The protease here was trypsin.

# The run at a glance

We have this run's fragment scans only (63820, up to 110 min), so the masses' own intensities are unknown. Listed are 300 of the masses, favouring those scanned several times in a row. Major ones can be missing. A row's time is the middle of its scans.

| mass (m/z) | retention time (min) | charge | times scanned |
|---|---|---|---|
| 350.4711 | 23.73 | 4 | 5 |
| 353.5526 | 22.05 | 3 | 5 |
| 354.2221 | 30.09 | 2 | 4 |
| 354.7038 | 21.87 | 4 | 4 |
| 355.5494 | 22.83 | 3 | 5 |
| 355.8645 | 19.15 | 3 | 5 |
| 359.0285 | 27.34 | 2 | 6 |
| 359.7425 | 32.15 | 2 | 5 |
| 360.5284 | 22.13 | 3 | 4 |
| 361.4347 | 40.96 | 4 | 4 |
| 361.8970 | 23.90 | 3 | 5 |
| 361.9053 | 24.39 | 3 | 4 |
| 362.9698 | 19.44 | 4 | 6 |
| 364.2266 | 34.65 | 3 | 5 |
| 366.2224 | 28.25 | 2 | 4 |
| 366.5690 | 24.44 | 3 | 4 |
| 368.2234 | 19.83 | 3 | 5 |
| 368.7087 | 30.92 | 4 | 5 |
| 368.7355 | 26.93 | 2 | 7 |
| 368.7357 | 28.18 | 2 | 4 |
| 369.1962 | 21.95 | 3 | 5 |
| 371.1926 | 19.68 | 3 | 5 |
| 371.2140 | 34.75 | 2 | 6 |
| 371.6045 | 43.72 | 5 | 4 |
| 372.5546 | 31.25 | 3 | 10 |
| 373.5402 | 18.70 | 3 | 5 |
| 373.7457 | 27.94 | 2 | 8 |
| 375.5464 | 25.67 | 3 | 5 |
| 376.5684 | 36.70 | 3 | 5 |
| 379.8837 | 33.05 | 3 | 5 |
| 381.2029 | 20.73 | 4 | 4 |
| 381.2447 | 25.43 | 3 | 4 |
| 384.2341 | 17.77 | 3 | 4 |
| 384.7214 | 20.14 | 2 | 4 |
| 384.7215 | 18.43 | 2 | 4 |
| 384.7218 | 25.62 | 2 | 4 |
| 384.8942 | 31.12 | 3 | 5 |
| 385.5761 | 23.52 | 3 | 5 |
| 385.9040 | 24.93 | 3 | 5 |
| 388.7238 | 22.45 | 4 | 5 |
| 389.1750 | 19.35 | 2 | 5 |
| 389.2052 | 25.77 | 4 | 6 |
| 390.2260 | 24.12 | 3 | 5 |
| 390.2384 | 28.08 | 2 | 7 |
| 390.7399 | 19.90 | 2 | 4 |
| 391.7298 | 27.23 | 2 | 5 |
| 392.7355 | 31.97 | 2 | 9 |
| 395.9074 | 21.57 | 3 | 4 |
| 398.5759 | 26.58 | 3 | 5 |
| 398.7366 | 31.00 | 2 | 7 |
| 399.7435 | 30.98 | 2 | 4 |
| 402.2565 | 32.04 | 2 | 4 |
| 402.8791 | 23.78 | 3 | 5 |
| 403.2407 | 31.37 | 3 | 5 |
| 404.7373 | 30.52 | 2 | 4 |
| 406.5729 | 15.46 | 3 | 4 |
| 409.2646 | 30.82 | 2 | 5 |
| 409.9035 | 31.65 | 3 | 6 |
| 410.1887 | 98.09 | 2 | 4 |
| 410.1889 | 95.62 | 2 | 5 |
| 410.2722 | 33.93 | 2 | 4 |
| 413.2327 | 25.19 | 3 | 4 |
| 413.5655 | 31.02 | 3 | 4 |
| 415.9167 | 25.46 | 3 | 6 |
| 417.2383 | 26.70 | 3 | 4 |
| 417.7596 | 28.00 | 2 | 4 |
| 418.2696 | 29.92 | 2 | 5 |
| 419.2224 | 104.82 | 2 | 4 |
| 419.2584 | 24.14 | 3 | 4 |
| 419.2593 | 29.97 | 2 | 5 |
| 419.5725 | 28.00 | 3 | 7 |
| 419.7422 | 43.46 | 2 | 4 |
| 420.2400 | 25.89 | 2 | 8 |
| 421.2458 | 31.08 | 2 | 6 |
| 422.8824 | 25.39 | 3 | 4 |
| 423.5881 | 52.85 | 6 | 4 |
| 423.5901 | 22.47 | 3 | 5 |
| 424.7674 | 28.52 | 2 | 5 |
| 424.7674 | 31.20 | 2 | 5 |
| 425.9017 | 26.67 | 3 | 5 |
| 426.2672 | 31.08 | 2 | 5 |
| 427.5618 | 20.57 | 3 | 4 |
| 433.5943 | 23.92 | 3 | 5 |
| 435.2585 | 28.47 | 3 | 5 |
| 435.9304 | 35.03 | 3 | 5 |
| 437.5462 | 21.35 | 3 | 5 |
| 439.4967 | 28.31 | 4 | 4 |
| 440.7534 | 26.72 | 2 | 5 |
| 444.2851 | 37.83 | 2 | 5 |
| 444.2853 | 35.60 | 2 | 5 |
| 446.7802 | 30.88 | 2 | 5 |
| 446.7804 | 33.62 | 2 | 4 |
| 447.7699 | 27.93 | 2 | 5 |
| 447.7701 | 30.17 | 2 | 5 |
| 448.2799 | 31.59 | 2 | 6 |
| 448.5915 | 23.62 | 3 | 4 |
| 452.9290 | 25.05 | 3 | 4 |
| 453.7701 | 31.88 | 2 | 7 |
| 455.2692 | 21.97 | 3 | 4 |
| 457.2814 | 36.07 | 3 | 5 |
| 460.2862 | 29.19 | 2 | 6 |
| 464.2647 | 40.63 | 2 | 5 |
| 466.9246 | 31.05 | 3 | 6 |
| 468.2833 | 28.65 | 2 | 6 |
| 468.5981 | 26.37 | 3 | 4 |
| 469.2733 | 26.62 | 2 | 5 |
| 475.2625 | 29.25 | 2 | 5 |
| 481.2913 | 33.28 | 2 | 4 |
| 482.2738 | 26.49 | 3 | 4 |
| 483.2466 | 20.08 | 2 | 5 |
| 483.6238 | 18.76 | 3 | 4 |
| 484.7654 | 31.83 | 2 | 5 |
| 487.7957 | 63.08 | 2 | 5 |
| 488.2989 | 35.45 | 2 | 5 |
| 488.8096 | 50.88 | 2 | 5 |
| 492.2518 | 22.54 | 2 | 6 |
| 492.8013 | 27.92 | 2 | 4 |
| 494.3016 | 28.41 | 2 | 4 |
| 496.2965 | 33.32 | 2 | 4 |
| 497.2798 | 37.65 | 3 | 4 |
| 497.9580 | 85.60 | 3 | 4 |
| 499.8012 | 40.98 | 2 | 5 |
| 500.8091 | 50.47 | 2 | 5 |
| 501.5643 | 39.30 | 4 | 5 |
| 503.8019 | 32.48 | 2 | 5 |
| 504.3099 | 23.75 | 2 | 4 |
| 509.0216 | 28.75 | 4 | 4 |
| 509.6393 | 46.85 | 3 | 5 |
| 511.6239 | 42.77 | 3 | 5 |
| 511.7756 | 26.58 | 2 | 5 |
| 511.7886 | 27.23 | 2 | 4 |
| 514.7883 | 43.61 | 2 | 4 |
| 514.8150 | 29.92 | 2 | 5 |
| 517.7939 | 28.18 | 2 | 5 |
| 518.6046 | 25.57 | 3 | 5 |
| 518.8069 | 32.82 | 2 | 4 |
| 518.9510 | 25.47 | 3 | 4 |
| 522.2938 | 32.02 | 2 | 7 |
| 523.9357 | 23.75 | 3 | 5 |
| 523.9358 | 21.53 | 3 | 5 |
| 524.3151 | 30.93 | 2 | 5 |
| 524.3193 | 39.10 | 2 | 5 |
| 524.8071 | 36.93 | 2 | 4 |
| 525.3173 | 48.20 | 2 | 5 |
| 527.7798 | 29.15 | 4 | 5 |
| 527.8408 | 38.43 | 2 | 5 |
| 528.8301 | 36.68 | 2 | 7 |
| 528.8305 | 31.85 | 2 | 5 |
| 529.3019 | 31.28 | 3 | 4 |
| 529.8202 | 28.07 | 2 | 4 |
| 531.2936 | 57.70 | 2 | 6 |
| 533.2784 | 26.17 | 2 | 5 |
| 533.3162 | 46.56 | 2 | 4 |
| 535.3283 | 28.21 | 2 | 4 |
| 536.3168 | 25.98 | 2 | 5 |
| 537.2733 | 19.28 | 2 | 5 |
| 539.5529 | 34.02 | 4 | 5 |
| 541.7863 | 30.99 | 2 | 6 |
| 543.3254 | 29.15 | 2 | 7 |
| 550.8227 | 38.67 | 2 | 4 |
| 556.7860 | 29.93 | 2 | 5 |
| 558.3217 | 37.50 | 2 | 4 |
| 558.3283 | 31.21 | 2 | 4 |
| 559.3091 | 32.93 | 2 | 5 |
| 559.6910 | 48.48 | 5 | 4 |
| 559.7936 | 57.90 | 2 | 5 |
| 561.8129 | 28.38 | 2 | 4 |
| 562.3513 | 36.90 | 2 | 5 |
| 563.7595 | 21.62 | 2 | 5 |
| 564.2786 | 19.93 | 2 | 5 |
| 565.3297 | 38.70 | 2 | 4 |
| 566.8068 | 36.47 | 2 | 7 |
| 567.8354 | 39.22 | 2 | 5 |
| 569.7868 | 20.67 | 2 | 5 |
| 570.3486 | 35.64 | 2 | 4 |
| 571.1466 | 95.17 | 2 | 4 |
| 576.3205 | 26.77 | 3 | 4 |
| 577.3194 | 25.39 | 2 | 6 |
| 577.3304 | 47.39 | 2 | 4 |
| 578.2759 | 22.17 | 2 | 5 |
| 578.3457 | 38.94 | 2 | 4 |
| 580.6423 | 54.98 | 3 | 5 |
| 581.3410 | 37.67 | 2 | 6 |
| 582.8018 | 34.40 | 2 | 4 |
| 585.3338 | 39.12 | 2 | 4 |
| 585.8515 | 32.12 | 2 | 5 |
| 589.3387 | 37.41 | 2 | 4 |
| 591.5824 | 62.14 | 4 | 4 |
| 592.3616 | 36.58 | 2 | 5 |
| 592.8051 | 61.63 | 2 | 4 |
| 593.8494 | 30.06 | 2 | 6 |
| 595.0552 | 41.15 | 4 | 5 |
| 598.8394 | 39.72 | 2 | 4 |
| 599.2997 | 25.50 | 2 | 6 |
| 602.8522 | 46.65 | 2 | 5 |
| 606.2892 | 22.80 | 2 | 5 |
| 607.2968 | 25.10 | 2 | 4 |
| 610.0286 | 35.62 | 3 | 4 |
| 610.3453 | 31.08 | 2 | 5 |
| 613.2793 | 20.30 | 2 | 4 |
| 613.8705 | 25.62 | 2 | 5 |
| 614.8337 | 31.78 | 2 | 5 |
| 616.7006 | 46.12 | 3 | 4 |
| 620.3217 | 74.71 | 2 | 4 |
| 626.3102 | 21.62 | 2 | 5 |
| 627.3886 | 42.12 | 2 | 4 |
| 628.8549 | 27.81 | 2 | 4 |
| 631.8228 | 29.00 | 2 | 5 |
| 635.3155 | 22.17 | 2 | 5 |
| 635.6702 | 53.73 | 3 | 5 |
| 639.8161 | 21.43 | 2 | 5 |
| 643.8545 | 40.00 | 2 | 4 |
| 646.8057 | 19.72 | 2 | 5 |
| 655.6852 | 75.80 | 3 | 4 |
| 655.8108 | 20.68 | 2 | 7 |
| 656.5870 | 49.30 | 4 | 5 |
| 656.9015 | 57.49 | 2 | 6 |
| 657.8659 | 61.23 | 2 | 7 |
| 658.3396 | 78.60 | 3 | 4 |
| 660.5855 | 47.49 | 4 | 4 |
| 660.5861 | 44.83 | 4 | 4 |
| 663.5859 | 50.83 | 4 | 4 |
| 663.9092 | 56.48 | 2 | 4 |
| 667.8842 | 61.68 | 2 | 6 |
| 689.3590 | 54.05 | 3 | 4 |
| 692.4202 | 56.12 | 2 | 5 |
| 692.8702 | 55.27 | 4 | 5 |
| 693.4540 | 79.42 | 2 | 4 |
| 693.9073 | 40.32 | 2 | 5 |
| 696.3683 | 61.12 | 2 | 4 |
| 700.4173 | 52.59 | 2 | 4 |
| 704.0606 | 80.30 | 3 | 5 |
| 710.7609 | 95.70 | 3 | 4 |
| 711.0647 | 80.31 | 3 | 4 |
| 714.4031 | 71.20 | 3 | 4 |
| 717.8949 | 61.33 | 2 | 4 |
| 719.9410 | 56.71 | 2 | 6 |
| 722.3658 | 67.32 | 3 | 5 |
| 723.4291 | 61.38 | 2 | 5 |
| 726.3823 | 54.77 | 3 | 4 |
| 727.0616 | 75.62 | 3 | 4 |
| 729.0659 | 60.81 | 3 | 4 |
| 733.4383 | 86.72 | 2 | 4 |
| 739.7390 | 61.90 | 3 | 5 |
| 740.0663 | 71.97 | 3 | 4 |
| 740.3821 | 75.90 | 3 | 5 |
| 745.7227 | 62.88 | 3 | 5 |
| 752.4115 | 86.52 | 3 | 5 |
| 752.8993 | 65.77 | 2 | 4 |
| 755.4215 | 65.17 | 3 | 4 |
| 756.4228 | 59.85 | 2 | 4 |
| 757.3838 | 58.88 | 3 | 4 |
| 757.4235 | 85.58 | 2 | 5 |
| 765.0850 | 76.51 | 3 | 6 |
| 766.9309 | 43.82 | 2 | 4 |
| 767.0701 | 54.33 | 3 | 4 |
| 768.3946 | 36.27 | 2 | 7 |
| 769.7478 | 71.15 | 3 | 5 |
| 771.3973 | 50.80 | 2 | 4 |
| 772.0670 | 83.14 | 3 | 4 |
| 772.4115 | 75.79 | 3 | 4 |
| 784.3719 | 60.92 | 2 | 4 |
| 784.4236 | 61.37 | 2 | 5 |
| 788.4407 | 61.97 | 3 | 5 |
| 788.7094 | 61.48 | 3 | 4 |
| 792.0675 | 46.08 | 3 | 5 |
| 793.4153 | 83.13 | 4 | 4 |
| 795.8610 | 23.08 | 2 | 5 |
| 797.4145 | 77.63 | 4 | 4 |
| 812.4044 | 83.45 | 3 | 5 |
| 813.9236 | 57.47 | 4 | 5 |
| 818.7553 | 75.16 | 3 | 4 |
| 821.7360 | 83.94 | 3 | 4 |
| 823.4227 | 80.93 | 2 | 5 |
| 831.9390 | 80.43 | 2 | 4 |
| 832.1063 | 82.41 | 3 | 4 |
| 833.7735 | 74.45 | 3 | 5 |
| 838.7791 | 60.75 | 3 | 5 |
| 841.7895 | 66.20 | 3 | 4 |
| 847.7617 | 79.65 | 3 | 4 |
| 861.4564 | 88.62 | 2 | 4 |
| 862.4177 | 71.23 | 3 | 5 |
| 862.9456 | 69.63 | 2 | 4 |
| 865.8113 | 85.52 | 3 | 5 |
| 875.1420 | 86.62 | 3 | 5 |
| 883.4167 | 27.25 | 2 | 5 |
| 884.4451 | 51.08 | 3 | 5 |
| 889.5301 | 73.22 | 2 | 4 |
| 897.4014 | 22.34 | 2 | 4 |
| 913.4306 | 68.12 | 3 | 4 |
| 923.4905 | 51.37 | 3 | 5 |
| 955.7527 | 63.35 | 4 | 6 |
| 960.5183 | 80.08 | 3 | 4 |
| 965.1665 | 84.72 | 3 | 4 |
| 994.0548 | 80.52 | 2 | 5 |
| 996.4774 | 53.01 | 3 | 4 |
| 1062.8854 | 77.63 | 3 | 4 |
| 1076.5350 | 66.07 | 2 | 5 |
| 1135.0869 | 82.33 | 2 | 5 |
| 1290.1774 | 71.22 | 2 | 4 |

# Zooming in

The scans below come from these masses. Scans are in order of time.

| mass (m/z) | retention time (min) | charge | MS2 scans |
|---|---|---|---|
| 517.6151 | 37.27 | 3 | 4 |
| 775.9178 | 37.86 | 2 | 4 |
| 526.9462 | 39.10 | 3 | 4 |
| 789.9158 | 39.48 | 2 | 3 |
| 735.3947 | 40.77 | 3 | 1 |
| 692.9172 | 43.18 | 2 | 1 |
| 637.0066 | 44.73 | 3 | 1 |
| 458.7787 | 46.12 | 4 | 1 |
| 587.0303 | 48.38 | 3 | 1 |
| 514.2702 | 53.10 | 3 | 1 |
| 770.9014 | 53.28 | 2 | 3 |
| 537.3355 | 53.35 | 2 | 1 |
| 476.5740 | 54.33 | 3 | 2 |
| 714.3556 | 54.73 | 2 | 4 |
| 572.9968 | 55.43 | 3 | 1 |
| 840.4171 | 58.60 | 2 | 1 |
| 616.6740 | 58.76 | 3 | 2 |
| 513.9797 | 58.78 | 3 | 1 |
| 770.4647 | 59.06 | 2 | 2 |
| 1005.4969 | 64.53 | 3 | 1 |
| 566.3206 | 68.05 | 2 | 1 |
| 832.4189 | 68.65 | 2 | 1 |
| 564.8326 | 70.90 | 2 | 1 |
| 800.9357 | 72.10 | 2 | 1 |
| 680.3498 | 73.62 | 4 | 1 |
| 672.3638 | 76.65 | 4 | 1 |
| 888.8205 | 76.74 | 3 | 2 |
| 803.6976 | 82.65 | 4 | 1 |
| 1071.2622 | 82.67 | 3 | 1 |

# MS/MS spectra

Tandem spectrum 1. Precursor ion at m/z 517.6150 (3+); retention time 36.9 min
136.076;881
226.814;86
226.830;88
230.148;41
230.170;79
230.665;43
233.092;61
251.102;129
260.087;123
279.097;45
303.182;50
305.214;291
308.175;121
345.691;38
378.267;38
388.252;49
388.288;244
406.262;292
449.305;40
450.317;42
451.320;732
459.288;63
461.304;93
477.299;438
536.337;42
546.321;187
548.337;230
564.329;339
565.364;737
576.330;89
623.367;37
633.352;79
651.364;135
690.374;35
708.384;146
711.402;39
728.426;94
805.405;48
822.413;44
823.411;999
Annotated peaks: 451.32 y1 +K(+304.21) | 565.36 y2 +N | 728.43 y3 +Y | 406.26 b1 +(+304.21)-T | 477.30 b2 +A | 564.33 b3 +S | 651.36 b4 +S | 708.38 b5 +G | 823.41 b6 +D | 548.34 y2-NH3 | 711.40 y3-NH3 | 459.29 b2-H2O | 546.32 b3-H2O | 633.35 b4-H2O | 690.37 b5-H2O | 805.41 b6-H2O | 378.27 a1 | 449.31 a2 | 536.34 a3 | 623.37 a4 | 251.10 int(DY-CO) | 260.09 int(SGD) | 279.10 int(DY) | 136.08 immonium Y | 305.21 cleaved tag
Proposed peptide: (+304.21)-TASSGDYNK(+304.21) (0.99)

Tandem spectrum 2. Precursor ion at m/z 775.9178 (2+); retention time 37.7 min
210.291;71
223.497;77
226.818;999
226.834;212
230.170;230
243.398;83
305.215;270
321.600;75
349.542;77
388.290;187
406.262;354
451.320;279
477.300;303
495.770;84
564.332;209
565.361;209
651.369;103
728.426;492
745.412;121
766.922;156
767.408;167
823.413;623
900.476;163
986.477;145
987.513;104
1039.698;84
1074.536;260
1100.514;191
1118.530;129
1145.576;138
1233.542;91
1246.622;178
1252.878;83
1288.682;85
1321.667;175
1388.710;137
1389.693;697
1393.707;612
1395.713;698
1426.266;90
Same neutral mass as scan 1, in a different charge state. Recurring here: scan 1's b1, b2, b3, b4, b6, y1, y2 and y3.
Annotated peaks: 451.32 y1 +K(+304.21) | 565.36 y2 +N | 728.43 y3 +Y | 900.48 y5 +GD | 987.51 y6 +S | 1074.54 y7 +S | 1145.58 y8 +A | 406.26 b1 +(+304.21)-T | 477.30 b2 +A | 564.33 b3 +S | 651.37 b4 +S | 823.41 b6 +GD | 986.48 b7 +Y | 1100.51 b8 +N | 766.92 p-H2O++ | 767.41 p-NH3++ | 305.22 cleaved tag
Proposed peptide: (+304.21)-TASSGDYNK(+304.21) (0.99)

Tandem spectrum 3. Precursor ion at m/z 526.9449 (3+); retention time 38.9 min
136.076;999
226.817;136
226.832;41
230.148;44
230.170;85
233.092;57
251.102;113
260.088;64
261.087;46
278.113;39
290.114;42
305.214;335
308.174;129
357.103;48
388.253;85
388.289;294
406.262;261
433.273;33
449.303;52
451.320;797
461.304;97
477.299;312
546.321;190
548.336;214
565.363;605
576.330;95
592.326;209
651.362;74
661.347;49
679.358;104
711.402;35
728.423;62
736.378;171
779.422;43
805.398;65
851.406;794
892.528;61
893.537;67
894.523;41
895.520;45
Compared with scan 1, this peptide measures about 27.99 Da heavier. Shared peaks include that scan's b1, b2, y1, y2 and y3. Shifted by that mass: scan 1's b3 to 592.33, b4 to 679.36, b5 to 736.38, b6 to 851.41.
Annotated peaks: 451.32 y1 +K(+304.21) | 565.36 y2 +N | 728.42 y3 +Y | 406.26 b1 +(+304.21)-T | 477.30 b2 +A | 592.33 b3 +S(+27.99) | 679.36 b4 +S | 736.38 b5 +G | 851.41 b6 +D | 548.34 y2-NH3 | 711.40 y3-NH3 | 661.35 b4-H2O | 449.30 a2 | 651.36 a4 | 260.09 int(S(+27.99)SG) | 278.11 int(YN) | 136.08 immonium Y | 305.21 cleaved tag
Proposed peptide: (+304.21)-TAS(+27.99)SGDYNK(+304.21) (0.75) or (+304.21)-TASS(+27.99)GDYNK(+304.21) (0.10)
Too few site-determining ions to place the modification firmly.

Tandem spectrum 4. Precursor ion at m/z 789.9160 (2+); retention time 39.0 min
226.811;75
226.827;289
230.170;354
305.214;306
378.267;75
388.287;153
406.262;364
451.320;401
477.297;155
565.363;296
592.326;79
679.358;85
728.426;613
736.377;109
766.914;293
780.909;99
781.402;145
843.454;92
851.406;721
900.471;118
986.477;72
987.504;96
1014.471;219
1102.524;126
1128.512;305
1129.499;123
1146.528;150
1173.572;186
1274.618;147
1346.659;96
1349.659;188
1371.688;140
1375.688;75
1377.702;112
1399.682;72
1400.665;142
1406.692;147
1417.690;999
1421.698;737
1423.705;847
Relative to scan 1, the neutral mass is about 27.99 Da heavier. Recurring here: scan 1's b1, b2, y1, y2 and y3. Moved by the same mass: that scan's b3 to 592.33, b4 to 679.36, b5 to 736.38, b6 to 851.41.
Annotated peaks: 451.32 y1 +K(+304.21) | 565.36 y2 +N | 728.43 y3 +Y | 843.45 y4 +D | 900.47 y5 +G | 987.50 y6 +S | 1102.52 y7 +S(+27.99) | 1173.57 y8 +A | 406.26 b1 +(+304.21)-T | 477.30 b2 +A | 592.33 b3 +S(+27.99) | 679.36 b4 +S | 736.38 b5 +G | 851.41 b6 +D | 1014.47 b7 +Y | 1128.51 b8 +N | 378.27 a1 | 986.48 a7 | 780.91 p-H2O++ | 781.40 p-NH3++ | 305.21 cleaved tag
Proposed peptide: (+304.21)-TAS(+27.99)SGDYNK(+304.21) (0.90)

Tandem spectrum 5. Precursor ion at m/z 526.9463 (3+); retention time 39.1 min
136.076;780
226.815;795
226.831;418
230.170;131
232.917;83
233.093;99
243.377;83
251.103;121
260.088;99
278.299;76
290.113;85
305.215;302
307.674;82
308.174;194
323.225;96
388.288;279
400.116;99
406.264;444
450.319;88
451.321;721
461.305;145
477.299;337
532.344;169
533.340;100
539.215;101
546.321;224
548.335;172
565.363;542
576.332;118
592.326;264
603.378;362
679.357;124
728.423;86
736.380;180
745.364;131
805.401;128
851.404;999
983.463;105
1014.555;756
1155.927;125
Same neutral mass as scan 4, in a different charge state and at about the same time. The peaks in common include that scan's b2, b3, b4, b5, b6, y1, y2 and y3.
Annotated peaks: 451.32 y1 +K(+304.21) | 565.36 y2 +N | 728.42 y3 +Y | 406.26 b1 +(+304.21)-T | 477.30 b2 +A | 592.33 b3 +S(+27.99) | 679.36 b4 +S | 736.38 b5 +G | 851.40 b6 +D | 548.34 y2-NH3 | 260.09 int(S(+27.99)SG) | 136.08 immonium Y | 305.22 cleaved tag
Proposed peptide: (+304.21)-TAS(+27.99)SGDYNK(+304.21) (0.75) or (+304.21)-TASS(+27.99)GDYNK(+304.21) (0.15)
Too few site-determining ions to place the modification firmly.

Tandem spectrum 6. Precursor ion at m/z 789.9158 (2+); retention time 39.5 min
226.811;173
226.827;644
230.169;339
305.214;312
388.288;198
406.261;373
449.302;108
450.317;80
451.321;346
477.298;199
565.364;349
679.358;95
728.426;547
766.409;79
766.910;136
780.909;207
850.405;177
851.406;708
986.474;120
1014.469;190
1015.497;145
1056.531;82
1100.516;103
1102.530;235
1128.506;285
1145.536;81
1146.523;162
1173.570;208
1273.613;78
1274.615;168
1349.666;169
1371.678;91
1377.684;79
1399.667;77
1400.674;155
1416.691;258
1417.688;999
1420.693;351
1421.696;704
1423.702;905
Same precursor as scan 4. A modification may sit on another residue here, which would move the fragments between the two sites. Shared peaks include that scan's b6, b7, b8, y1, y2, y3, y7 and y8.
Annotated peaks: 451.32 y1 +K(+304.21) | 565.36 y2 +N | 728.43 y3 +Y | 1015.50 y6 +S(+27.99)GD | 1102.53 y7 +S | 1173.57 y8 +A | 406.26 b1 +(+304.21)-T | 477.30 b2 +A | 679.36 b4 +SS(+27.99) | 851.41 b6 +GD | 1014.47 b7 +Y | 1128.51 b8 +N | 449.30 a2 | 986.47 a7 | 1100.52 a8 | 780.91 p-H2O++ | 305.21 cleaved tag
Proposed peptide: (+304.21)-TASS(+27.99)GDYNK(+304.21) (0.85)

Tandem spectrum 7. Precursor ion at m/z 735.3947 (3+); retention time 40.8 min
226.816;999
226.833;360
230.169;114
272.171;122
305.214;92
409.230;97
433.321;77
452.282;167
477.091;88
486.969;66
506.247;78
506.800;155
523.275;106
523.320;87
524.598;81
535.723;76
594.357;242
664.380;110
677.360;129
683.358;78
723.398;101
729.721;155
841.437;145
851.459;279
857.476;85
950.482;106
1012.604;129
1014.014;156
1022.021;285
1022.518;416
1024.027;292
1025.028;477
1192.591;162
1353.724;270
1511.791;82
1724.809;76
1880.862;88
Annotated peaks: 272.17 y2 +PR | 409.23 y3 +H | 523.28 y4 +N | 1012.60 y6 +GK(+304.21) | 506.80 y6++ | 1353.72 y9 +PEN(+0.98) | 677.36 y9++ | 841.44 y12++ +AEQ | 452.28 b1 +(+304.21)-F | 523.32 b2 +A | 594.36 b3 +A | 723.40 b4 +E | 851.46 b5 +Q | 1192.59 b8 +PEN(+0.98) | 506.25 y4-NH3 | 729.72 p-NH3+++ | 305.21 cleaved tag
Proposed peptide: (+304.21)-FAAEQPEN(+0.98)GK(+304.21)NHPR (0.99)

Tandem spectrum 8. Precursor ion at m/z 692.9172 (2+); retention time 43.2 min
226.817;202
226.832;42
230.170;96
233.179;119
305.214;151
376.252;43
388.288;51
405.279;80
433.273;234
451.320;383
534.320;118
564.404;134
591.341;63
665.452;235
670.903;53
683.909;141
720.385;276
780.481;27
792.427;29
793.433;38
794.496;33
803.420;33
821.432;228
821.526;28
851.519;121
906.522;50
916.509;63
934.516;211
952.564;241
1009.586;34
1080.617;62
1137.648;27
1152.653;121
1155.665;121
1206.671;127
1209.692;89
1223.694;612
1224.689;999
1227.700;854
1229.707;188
Annotated peaks: 451.32 y1 +K(+304.21) | 564.40 y2 +L | 665.45 y3 +T | 794.50 y4 +E | 851.52 y5 +G | 952.56 y6 +T | 433.27 b1 +(+304.21)-Q | 534.32 b2 +T | 591.34 b3 +G | 720.39 b4 +E | 821.43 b5 +T | 934.52 b6 +L | 803.42 b5-H2O | 916.51 b6-H2O | 405.28 a1 | 793.43 a5 | 906.52 a6 | 683.91 p-H2O++ | 305.21 cleaved tag
Proposed peptide: (+304.21)-QTGETLK(+304.21) (0.99)

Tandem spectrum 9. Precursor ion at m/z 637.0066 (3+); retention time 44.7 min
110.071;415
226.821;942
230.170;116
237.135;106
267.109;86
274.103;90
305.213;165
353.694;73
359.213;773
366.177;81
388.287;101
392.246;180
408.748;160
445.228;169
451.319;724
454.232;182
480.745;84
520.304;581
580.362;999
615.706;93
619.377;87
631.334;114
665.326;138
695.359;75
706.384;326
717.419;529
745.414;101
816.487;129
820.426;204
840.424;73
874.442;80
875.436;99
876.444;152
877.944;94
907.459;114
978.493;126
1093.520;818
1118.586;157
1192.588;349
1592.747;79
Annotated peaks: 451.32 y1 +K(+304.21) | 580.36 y2 +E | 717.42 y3 +H | 359.21 y3++ | 816.49 y4 +V | 408.75 y4++ | 695.36 y9++ | 392.25 b1 +(+304.21)-S | 520.30 b2 +Q | 706.38 b3 +W | 820.43 b4 +N | 907.46 b5 +S | 978.49 b6 +A | 1093.52 b7 +D | 1192.59 b8 +V | 665.33 b9++ +H | 631.33 p-NH3+++ | 237.14 int(VH) | 267.11 int(HE) | 274.10 int(SAD) | 366.18 int(VHE) | 110.07 immonium H | 305.21 cleaved tag
Proposed peptide: (+304.21)-SQWNSADVHEK(+304.21) (0.99)

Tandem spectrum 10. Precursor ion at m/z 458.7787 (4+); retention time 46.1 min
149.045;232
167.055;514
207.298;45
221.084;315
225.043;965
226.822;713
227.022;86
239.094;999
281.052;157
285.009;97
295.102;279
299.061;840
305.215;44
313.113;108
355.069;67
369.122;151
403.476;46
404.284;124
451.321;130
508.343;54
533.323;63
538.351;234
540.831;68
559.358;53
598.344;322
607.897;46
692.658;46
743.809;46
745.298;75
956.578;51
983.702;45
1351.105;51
Annotated peaks: 451.32 y1 +K(+304.21) | 538.35 y2 +S | 404.28 b1 +(+304.21)-V | 533.32 b2 +E | 540.83 b4++ +DK(+304.21) | 598.34 b5++ +D | 305.22 cleaved tag
Proposed peptide: (+304.21)-VEDK(+304.21)DVSK(+304.21) (0.90)

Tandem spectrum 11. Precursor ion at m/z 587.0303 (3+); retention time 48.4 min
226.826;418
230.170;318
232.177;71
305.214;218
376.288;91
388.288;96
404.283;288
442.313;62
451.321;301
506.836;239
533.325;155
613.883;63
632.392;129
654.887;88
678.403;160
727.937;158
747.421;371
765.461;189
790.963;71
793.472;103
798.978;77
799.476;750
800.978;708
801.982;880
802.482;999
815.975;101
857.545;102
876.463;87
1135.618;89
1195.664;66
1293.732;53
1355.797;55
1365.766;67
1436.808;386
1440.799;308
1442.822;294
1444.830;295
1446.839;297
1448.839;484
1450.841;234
Annotated peaks: 451.32 y1 +K(+304.21) | 442.31 y2++ +K(+304.21) | 506.84 y3++ +E | 613.88 y5++ +VD | 1355.80 y6 +E | 678.40 y6++ | 404.28 b1 +(+304.21)-V | 533.33 b2 +E | 632.39 b3 +V | 747.42 b4 +D | 876.46 b5 +E | 654.89 b6++ +K(+304.21) | 376.29 a1 | 305.21 cleaved tag
Proposed peptide: (+304.21)-VEVDEK(+304.21)K(+304.21) (0.99)

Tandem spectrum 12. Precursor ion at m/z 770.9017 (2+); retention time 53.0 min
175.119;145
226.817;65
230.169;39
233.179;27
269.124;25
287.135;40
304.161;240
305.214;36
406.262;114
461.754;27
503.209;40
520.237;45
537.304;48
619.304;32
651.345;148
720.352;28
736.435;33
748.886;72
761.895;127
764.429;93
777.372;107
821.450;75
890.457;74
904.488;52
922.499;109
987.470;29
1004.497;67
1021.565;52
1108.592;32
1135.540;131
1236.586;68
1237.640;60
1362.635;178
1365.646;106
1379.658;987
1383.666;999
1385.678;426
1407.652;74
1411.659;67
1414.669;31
Annotated peaks: 175.12 y1 +R | 304.16 y2 +E | 520.24 y4 +SE | 619.30 y5 +V | 720.35 y6 +T | 777.37 y7 +G | 890.46 y8 +L | 1004.50 y9 +N | 1135.54 y10 +M | 406.26 b1 +(+304.21)-T | 537.30 b2 +M | 651.35 b3 +N | 764.43 b4 +L | 821.45 b5 +G | 922.50 b6 +T | 1021.57 b7 +V | 1108.59 b8 +S | 1237.64 b9 +E | 287.14 y2-NH3 | 503.21 y4-NH3 | 987.47 y9-NH3 | 904.49 b6-H2O | 736.44 a4 | 761.90 p-H2O++ | 305.21 cleaved tag
Proposed peptide: (+304.21)-TMNLGTVSEER (0.99)

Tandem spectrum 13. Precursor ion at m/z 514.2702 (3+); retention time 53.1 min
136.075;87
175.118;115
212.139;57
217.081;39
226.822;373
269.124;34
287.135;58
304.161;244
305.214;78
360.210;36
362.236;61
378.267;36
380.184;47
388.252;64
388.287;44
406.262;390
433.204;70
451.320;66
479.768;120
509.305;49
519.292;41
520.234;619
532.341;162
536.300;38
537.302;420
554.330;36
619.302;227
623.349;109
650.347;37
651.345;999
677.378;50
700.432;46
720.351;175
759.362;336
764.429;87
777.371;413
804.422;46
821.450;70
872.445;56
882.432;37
The same neutral mass as scan 12, at another charge and at about the same time. The peaks in common include that scan's b4, b5, y1, y2, y4, y5, y6 and y7.
Annotated peaks: 175.12 y1 +R | 304.16 y2 +E | 433.20 y3 +E | 520.23 y4 +S | 619.30 y5 +V | 720.35 y6 +T | 777.37 y7 +G | 406.26 b1 +(+304.21)-T | 537.30 b2 +M | 651.35 b3 +N | 764.43 b4 +L | 821.45 b5 +G | 287.14 y2-NH3 | 759.36 y7-H2O | 380.18 y7-H2O++ | 872.45 y8-H2O | 519.29 b2-H2O | 804.42 b5-NH3 | 378.27 a1 | 509.31 a2 | 623.35 a3 | 217.08 int(SE) | 305.21 cleaved tag
Proposed peptide: (+304.21)-TMNLGTVSEER (0.99)

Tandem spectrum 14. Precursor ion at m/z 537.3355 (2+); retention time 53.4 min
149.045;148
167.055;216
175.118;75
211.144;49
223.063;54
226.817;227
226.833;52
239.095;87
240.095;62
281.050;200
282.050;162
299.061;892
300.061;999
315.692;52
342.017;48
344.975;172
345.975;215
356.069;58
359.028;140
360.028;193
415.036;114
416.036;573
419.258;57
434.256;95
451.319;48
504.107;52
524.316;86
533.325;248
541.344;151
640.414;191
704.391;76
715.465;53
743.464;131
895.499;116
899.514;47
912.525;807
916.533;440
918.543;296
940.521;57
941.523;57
Annotated peaks: 175.12 y1 +R | 541.34 y5 | 640.41 y6 +V | 434.26 b1 +(+304.21)-E | 533.33 b2 +V | 743.46 b4 +PI | 524.32 y5-NH3 | 715.47 a4
Proposed peptide: (+304.21)-EVPIVGR (0.90)

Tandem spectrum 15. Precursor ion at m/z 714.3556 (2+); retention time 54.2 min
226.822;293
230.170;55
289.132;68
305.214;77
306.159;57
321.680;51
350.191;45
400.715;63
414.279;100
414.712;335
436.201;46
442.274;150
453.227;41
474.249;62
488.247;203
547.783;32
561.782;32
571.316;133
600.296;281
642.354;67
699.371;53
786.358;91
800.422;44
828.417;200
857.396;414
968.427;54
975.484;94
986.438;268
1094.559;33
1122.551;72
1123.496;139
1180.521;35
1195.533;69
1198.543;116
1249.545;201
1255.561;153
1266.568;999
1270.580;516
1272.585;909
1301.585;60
Annotated peaks: 306.16 y2 +MR | 453.23 y3 +F | 600.30 y4 +F | 786.36 y6 +GE | 857.40 y7 +A | 986.44 y8 +E | 442.27 b1 +(+304.21)-H | 571.32 b2 +E | 642.35 b3 +A | 699.37 b4 +G | 350.19 b4++ | 828.42 b5 +E | 414.71 b5++ | 975.48 b6 +F | 488.25 b6++ | 1122.55 b7 +F | 561.78 b7++ | 289.13 y2-NH3 | 436.20 y3-NH3 | 968.43 y8-H2O | 414.28 a1 | 800.42 a5 | 1094.56 a7 | 305.21 cleaved tag
Proposed peptide: (+304.21)-HEAGEFFMR (0.99)

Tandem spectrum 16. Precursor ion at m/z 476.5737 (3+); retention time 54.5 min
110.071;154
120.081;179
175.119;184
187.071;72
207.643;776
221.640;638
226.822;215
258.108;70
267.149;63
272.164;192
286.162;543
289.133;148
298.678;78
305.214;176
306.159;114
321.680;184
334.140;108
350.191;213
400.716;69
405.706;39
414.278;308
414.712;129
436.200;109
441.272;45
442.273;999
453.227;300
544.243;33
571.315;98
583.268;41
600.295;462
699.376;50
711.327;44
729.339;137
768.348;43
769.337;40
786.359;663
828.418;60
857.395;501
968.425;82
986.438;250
The same neutral mass as scan 15, at another charge and at about the same time. Shared peaks include scan 15's b5, b5++, y2, y3, y4, y6, y7 and y8.
Annotated peaks: 175.12 y1 +R | 306.16 y2 +M | 453.23 y3 +F | 600.30 y4 +F | 729.34 y5 +E | 786.36 y6 +G | 857.40 y7 +A | 986.44 y8 +E | 442.27 b1 +(+304.21)-H | 221.64 b1++ | 571.32 b2 +E | 286.16 b2++ | 321.68 b3++ +A | 699.38 b4 +G | 350.19 b4++ | 828.42 b5 +E | 414.71 b5++ | 289.13 y2-NH3 | 436.20 y3-NH3 | 583.27 y4-NH3 | 711.33 y5-H2O | 768.35 y6-H2O | 769.34 y6-NH3 | 968.43 y8-H2O | 405.71 b5-H2O++ | 414.28 a1 | 187.07 int(GE) | 258.11 int(EAG) | 334.14 int(GEF) | 110.07 immonium H | 120.08 immonium F | 305.21 cleaved tag
Proposed peptide: (+304.21)-HEAGEFFMR (0.99)

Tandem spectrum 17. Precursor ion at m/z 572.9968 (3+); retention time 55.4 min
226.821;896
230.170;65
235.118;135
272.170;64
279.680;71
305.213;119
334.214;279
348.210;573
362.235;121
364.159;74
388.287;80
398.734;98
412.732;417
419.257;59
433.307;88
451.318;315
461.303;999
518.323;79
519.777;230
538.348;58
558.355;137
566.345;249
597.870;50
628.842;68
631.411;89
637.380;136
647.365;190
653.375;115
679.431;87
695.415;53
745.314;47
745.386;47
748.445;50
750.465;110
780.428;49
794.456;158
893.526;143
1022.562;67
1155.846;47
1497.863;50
Annotated peaks: 451.32 y1 +K(+304.21) | 566.35 y2 +S(+27.99) | 679.43 y3 +L | 794.46 y4 +D | 893.53 y5 +V | 1022.56 y6 +E | 628.84 y8++ +PH | 362.24 b1 +(+304.21)-G | 461.30 b2 +V | 558.36 b3 +P | 695.42 b4 +H | 348.21 b4++ | 412.73 b5++ +E | 519.78 b7++ +VD | 433.31 a2 | 235.12 int(PH) | 364.16 int(PHE) | 305.21 cleaved tag
Proposed peptide: (+304.21)-GVPHEVDLS(+27.99)K(+304.21) (0.90)

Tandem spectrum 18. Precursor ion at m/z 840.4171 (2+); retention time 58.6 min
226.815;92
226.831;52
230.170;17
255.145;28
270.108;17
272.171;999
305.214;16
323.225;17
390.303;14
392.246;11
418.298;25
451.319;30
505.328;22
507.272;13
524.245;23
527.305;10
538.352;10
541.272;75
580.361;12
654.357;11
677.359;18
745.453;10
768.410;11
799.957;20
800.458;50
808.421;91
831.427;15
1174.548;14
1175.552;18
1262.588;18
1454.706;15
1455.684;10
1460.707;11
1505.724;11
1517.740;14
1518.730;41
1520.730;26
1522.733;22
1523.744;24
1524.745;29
Annotated peaks: 451.32 y1 +K(+304.21) | 580.36 y2 +E | 392.25 b1 +(+304.21)-S | 507.27 b2 +D | 808.42 p-CH4SO++ | 831.43 p-H2O++ | 305.21 cleaved tag
Proposed peptide: (+304.21)-SDWM(+15.99)EMEK(+304.21) (0.55) or (+304.21)-SDWMEM(+15.99)EK(+304.21) (0.35)
Too few site-determining ions to place the modification firmly.

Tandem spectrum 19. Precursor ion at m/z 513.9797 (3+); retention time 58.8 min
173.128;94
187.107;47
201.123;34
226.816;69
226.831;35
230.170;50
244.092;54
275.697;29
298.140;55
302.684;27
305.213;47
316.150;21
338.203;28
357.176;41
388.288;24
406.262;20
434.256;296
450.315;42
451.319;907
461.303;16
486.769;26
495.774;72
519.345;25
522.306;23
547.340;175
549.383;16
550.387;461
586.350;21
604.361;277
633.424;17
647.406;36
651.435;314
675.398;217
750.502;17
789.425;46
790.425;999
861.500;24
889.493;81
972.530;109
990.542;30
Annotated peaks: 451.32 y1 +K(+304.21) | 550.39 y2 +V | 275.70 y2++ | 651.44 y3 +T | 750.50 y4 +V | 434.26 b1 +(+304.21)-E | 547.34 b2 +I | 604.36 b3 +G | 675.40 b4 +A | 790.43 b5 +D | 889.49 b6 +V | 990.54 b7 +T | 633.42 y3-H2O | 586.35 b3-H2O | 972.53 b7-H2O | 406.26 a1 | 519.35 a2 | 647.41 a4 | 861.50 a6 | 173.13 int(VT-CO) | 201.12 int(VT) | 244.09 int(GAD) | 298.14 int(DVT-H2O) | 316.15 int(DVT) | 357.18 int(IGAD) | 305.21 cleaved tag
Proposed peptide: (+304.21)-EIGADVTVK(+304.21) (0.99)

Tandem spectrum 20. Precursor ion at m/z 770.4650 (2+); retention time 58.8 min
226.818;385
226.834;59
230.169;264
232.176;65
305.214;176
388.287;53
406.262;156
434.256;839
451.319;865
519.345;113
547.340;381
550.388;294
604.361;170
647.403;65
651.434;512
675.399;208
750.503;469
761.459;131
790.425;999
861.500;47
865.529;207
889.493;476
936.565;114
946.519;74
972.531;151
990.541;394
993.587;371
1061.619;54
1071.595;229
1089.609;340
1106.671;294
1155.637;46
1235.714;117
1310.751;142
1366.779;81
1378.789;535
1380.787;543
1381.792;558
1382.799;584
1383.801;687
The same neutral mass as scan 19, in a different charge state and at about the same time. Shared peaks include that scan's b4, b5, b6, b7, y1, y2, y3 and y4.
Annotated peaks: 451.32 y1 +K(+304.21) | 550.39 y2 +V | 651.43 y3 +T | 750.50 y4 +V | 865.53 y5 +D | 936.57 y6 +A | 993.59 y7 +G | 1106.67 y8 +I | 434.26 b1 +(+304.21)-E | 547.34 b2 +I | 604.36 b3 +G | 675.40 b4 +A | 790.43 b5 +D | 889.49 b6 +V | 990.54 b7 +T | 1089.61 b8 +V | 972.53 b7-H2O | 1071.60 b8-H2O | 406.26 a1 | 519.35 a2 | 647.40 a4 | 861.50 a6 | 1061.62 a8 | 761.46 p-H2O++ | 305.21 cleaved tag
Proposed peptide: (+304.21)-EIGADVTVK(+304.21) (0.99)

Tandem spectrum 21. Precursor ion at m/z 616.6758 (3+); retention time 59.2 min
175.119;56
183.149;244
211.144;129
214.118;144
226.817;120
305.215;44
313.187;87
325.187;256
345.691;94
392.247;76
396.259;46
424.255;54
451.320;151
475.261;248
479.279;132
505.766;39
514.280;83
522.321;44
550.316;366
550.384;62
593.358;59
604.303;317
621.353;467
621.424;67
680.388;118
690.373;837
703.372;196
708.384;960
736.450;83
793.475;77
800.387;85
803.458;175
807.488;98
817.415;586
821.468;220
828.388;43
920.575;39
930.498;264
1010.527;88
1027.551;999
Annotated peaks: 175.12 y1 +R | 475.26 y4 +AQT | 604.30 y5 +E | 703.37 y6 +V | 817.42 y7 +N | 930.50 y8 +L | 1027.55 y9 +P | 514.28 y9++ | 392.25 b1 +(+304.21)-S | 479.28 b2 +S | 550.32 b3 +A | 621.35 b4 +A | 708.38 b5 +S | 821.47 b6 +I | 800.39 y7-NH3 | 1010.53 y9-NH3 | 505.77 y9-NH3++ | 690.37 b5-H2O | 803.46 b6-H2O | 522.32 a3 | 593.36 a4 | 680.39 a5 | 793.48 a6 | 183.15 int(IP-CO) | 211.14 int(IP) | 214.12 int(NV) | 325.19 int(PLN) | 424.26 int(PLNV) | 305.22 cleaved tag
Proposed peptide: (+304.21)-SSAASIPLNVEAQTR (0.99)

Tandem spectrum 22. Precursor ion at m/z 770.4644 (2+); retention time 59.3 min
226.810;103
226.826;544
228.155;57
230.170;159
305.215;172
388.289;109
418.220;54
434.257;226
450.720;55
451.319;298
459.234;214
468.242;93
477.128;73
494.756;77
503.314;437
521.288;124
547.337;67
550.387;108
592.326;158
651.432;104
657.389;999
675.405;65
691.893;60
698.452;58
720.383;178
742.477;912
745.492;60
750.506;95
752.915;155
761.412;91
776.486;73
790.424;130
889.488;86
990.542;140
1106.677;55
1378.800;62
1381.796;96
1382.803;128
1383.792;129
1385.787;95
The same precursor as scan 20 and at about the same time. Recurring here: scan 20's b5, b6, b7, y1, y2, y3, y4 and y8.
Annotated peaks: 451.32 y1 +K(+304.21) | 550.39 y2 +V | 651.43 y3 +T | 750.51 y4 +V | 1106.68 y8 | 434.26 b1 +(+304.21)-E | 547.34 b2 +I | 675.41 b4 +GA | 790.42 b5 +D | 889.49 b6 +V | 990.54 b7 +T | 657.39 b4-H2O | 305.22 cleaved tag
Proposed peptide: (+304.21)-EIGADVTVK(+304.21) (0.99)

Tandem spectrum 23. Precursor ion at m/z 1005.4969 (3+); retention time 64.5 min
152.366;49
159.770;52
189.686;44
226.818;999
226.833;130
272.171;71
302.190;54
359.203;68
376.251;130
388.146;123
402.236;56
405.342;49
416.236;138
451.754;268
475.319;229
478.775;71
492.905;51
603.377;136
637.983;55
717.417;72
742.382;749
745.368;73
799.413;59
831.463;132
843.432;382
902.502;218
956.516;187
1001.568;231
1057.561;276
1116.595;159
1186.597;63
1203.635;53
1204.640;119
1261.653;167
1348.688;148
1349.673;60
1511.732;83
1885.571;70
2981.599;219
Annotated peaks: 272.17 y2 +PR | 359.20 y3 +S | 742.38 y7 | 843.43 y8 +T | 956.52 y9 +L | 1057.56 y10 +T | 1204.64 y11 +F | 1261.65 y12 +G | 1348.69 y13 +S | 1511.73 y14 +Y | 376.25 b1 +(+304.21)-A | 475.32 b2 +V | 603.38 b3 +Q | 717.42 b4 +N | 831.46 b5 +N | 902.50 b6 +A | 1001.57 b7 +V | 1116.60 b8 +D | 1203.64 b9 +S | 1186.60 b9-NH3 | 388.15 int(DSGQ)
Proposed peptide: (+304.21)-AVQNNAVDSGQDYSGFTLTPSAQSPR (0.99)

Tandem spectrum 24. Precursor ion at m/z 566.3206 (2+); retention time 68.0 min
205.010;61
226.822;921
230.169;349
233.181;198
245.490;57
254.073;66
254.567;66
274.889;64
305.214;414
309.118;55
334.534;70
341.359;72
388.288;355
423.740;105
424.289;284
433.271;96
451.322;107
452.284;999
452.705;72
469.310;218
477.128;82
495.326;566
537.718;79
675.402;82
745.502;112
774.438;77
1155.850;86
Annotated peaks: none made
Proposed peptide: unknown

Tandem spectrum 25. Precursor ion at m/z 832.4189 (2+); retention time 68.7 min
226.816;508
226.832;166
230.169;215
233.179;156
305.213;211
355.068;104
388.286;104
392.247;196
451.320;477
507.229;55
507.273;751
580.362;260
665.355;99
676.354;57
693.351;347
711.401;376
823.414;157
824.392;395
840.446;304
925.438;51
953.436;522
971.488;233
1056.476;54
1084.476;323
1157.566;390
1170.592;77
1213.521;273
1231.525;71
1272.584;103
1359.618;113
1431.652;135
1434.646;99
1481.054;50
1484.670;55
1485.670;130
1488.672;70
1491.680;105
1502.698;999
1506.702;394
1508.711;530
Annotated peaks: 451.32 y1 +K(+304.21) | 580.36 y2 +E | 711.40 y3 +M | 840.45 y4 +E | 971.49 y5 +M | 1157.57 y6 +W | 1272.58 y7 +D | 392.25 b1 +(+304.21)-S | 507.27 b2 +D | 693.35 b3 +W | 824.39 b4 +M | 953.44 b5 +E | 1084.48 b6 +M | 1213.52 b7 +E | 665.36 a3 | 925.44 a5 | 1056.48 a6 | 823.41 p-H2O++ | 305.21 cleaved tag
Proposed peptide: (+304.21)-SDWMEMEK(+304.21) (0.99)

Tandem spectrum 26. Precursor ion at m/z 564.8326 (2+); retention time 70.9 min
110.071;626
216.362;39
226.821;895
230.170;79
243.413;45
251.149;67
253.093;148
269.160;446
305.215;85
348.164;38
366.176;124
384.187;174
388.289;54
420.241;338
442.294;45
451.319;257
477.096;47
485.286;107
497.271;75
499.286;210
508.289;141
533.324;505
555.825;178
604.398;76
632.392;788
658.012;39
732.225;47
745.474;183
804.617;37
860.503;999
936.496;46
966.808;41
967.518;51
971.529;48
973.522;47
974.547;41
Annotated peaks: 269.16 y2 +HL | 384.19 y3 +D | 497.27 y4 +I | 420.24 b1 +(+304.21)-D | 533.32 b2 +I | 632.39 b3 +V | 745.47 b4 +I | 860.50 b5 +D | 499.29 b6++ +H | 251.15 y2-H2O | 366.18 y3-H2O | 604.40 a3 | 555.83 p-H2O++ | 253.09 int(DH) | 110.07 immonium H | 305.22 cleaved tag
Proposed peptide: (+304.21)-DIVIDHL (0.99)

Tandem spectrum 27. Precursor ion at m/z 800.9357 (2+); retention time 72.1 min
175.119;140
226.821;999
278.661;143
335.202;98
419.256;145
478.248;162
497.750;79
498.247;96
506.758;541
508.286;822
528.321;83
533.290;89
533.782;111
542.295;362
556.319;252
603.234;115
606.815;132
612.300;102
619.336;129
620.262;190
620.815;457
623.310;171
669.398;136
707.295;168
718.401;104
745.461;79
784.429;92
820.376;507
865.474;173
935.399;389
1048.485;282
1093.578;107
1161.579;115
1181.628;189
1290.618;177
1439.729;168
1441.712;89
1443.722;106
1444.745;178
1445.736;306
Annotated peaks: 175.12 y1 +R | 508.29 y4 +GYI | 623.31 y5 +N(+0.98) | 1181.63 y10 | 619.34 b3 +(+304.21)-DAQ | 718.40 b4 +V | 865.47 b5 +F | 1093.58 b7 +LN(+0.98)
Proposed peptide: (+304.21)-DAQVFLN(+0.98)GYIR (0.99)

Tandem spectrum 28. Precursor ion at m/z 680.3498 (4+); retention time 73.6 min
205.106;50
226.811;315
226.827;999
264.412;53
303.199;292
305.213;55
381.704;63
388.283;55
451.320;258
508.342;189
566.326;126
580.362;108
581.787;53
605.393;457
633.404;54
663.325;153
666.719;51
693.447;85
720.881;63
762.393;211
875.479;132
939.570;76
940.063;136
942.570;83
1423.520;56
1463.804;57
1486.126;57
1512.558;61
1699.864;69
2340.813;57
Annotated peaks: 451.32 y1 +K(+304.21) | 508.34 y2 +G | 605.39 y3 +P | 303.20 y3++ | 663.33 b3 +(+304.21)-DNE | 762.39 b4 +V | 875.48 b5 +L | 305.21 cleaved tag
Proposed peptide: (+304.21)-DNEVLGTM(+15.99)IGNFQGEGMPGK(+304.21) (0.55) or (+304.21)-DNEVLGTMIGNFQGEGM(+15.99)PGK(+304.21) (0.35)
Too few site-determining ions to place the modification firmly.

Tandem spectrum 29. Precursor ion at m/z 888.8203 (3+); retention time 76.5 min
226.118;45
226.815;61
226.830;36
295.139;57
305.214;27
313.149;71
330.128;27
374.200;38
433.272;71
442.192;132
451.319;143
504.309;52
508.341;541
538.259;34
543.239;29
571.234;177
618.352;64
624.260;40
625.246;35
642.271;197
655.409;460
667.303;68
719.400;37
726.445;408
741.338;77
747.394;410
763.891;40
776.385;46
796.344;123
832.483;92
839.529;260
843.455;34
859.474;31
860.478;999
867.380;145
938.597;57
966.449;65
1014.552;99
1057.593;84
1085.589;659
Annotated peaks: 451.32 y1 +K(+304.21) | 508.34 y2 +G | 655.41 y3 +F | 726.45 y4 +A | 839.53 y5 +I | 938.60 y6 +V | 433.27 b1 +(+304.21)-Q | 504.31 b2 +A | 618.35 b3 +N | 747.39 b4 +E | 860.48 b5 +L | 1014.55 b7 +PG | 1085.59 b8 +A | 843.46 b5-NH3 | 719.40 a4 | 832.48 a5 | 1057.59 a8 | 226.12 int(PGA) | 295.14 int(PSQ-H2O) | 313.15 int(PSQ) | 330.13 int(EEA) | 442.19 int(PSQE) | 538.26 int(PGAPSQ) | 571.23 int(PSQEE) | 642.27 int(PSQEEA) | 305.21 cleaved tag
Proposed peptide: (+304.21)-QANELPGAPSQEEAVIAFGK(+304.21) (0.99)

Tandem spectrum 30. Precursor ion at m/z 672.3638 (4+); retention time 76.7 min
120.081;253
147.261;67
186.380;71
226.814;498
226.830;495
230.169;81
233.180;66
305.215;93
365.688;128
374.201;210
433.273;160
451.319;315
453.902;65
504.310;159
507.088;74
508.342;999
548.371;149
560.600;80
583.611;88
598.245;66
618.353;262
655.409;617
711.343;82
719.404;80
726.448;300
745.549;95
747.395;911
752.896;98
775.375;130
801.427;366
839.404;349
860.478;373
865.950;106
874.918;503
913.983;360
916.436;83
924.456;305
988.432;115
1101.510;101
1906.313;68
Compared with scan 29, the neutral mass is about 21.99 Da heavier. The peaks in common include that scan's b2, b3, b4, b5, y1, y2, y3 and y4.
Annotated peaks: 451.32 y1 +K(+304.21) | 508.34 y2 +G | 655.41 y3 +F | 726.45 y4 +A | 752.90 y11++ | 801.43 y12++ +P | 913.98 y15++ +PGA | 433.27 b1 +(+304.21)-Q | 504.31 b2 +A | 618.35 b3 +N | 747.40 b4 +E | 860.48 b5 +L | 719.40 a4 | 120.08 immonium F | 305.22 cleaved tag
Proposed peptide: (+304.21)-QANELPGAPSQEEAVIAFGK(+304.21) + a sodium ion in place of a proton (+21.982 Da) (site open) (0.90)

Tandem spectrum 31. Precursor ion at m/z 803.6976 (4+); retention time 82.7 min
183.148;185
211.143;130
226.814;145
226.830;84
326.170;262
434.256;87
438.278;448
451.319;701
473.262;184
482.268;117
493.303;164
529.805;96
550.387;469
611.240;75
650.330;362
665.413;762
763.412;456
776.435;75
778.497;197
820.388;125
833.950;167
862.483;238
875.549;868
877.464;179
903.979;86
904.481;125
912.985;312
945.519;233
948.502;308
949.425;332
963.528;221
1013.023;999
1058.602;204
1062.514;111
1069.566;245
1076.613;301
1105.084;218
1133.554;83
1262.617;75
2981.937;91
Annotated peaks: 451.32 y1 +K(+304.21) | 550.39 y2 +V | 665.41 y3 +D | 778.50 y4 +L | 875.55 y5 +P | 438.28 y5++ | 434.26 b1 +(+304.21)-E | 650.33 b3 +TD | 763.41 b4 +I | 862.48 b5 +V | 963.53 b6 +T | 1076.61 b7 +L | 776.44 b11++ | 833.95 b12++ +D | 877.46 b13++ +S | 912.99 b14++ +A | 948.50 b15++ +A | 1013.02 b16++ +E | 1069.57 b17++ +L | 1105.08 b18++ +A | 493.30 y6-H2O++ | 945.52 b6-H2O | 1058.60 b7-H2O | 903.98 b14-H2O++ | 183.15 int(LP-CO) | 211.14 int(LP) | 326.17 int(PLD) | 904.48 b14-H2O++ M+1
Proposed peptide: (+304.21)-ETDIVTLPIQHDSAAELAQPLDVK(+304.21) (0.99)

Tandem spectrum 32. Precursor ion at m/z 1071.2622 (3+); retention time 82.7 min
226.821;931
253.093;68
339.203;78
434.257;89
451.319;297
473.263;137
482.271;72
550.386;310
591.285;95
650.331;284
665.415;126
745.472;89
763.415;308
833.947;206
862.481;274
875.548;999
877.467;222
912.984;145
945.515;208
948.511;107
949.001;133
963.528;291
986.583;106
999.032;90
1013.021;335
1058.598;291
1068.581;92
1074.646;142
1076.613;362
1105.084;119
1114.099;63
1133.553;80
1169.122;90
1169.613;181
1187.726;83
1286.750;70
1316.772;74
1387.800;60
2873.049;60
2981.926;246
The same neutral mass as scan 31, at another charge and at about the same time. Shared peaks include that scan's b14++, b15++, b16++, b18++, y1, y2, y3 and y5.
Annotated peaks: 451.32 y1 +K(+304.21) | 550.39 y2 +V | 665.42 y3 +D | 875.55 y5 +PL | 1074.65 y7 +AQ | 1187.73 y8 +L | 1316.77 y9 +E | 1387.80 y10 +A | 1068.58 y17++ | 434.26 b1 +(+304.21)-E | 650.33 b3 +TD | 763.42 b4 +I | 862.48 b5 +V | 963.53 b6 +T | 1076.61 b7 +L | 1286.75 b9 +PI | 833.95 b12++ +QHD | 877.47 b13++ +S | 912.98 b14++ +A | 948.51 b15++ +A | 1013.02 b16++ +E | 1105.08 b18++ +LA | 1169.12 b19++ +Q | 986.58 y6-NH3 | 945.52 b6-H2O | 1058.60 b7-H2O | 253.09 int(HD) | 339.20 int(PIQ) | 591.29 int(PIQHD)
Proposed peptide: (+304.21)-ETDIVTLPIQHDSAAELAQPLDVK(+304.21) (0.99)

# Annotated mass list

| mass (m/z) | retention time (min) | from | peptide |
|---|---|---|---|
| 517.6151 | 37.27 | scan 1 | (+304.21)-TASSGDYNK(+304.21) |
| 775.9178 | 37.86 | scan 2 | (+304.21)-TASSGDYNK(+304.21) |
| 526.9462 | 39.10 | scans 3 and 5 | (+304.21)-TAS(+27.99)SGDYNK(+304.21) (site uncertain) |
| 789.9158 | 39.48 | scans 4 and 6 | (+304.21)-TAS(+27.99)SGDYNK(+304.21) |
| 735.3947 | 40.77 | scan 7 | (+304.21)-FAAEQPEN(+0.98)GK(+304.21)NHPR |
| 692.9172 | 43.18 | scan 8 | (+304.21)-QTGETLK(+304.21) |
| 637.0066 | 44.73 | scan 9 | (+304.21)-SQWNSADVHEK(+304.21) |
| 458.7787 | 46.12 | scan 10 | (+304.21)-VEDK(+304.21)DVSK(+304.21) |
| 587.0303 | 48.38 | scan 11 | (+304.21)-VEVDEK(+304.21)K(+304.21) |
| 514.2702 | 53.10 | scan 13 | (+304.21)-TMNLGTVSEER |
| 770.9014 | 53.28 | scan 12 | (+304.21)-TMNLGTVSEER |
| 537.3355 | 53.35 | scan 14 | (+304.21)-EVPIVGR |
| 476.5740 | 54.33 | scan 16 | (+304.21)-HEAGEFFMR |
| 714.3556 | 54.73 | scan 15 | (+304.21)-HEAGEFFMR |
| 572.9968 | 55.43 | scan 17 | (+304.21)-GVPHEVDLS(+27.99)K(+304.21) |
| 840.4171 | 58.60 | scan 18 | (+304.21)-SDWM(+15.99)EMEK(+304.21) (site uncertain) |
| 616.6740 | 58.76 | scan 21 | (+304.21)-SSAASIPLNVEAQTR |
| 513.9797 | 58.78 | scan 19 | (+304.21)-EIGADVTVK(+304.21) |
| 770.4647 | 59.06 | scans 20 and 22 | (+304.21)-EIGADVTVK(+304.21) |
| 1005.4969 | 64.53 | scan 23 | (+304.21)-AVQNNAVDSGQDYSGFTLTPSAQSPR |
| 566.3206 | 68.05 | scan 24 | no label |
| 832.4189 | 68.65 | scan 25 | (+304.21)-SDWMEMEK(+304.21) |
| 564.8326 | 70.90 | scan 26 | (+304.21)-DIVIDHL |
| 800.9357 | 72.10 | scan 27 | (+304.21)-DAQVFLN(+0.98)GYIR |
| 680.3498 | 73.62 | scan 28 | (+304.21)-DNEVLGTM(+15.99)IGNFQGEGMPGK(+304.21) (site uncertain) |
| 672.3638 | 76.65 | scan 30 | (+304.21)-QANELPGAPSQEEAVIAFGK(+304.21) with a sodium ion in place of a proton (+21.982 Da) (unlocalised) |
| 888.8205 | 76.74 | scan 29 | (+304.21)-QANELPGAPSQEEAVIAFGK(+304.21) |
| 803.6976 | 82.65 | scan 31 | (+304.21)-ETDIVTLPIQHDSAAELAQPLDVK(+304.21) |
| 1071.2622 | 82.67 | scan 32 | (+304.21)-ETDIVTLPIQHDSAAELAQPLDVK(+304.21) |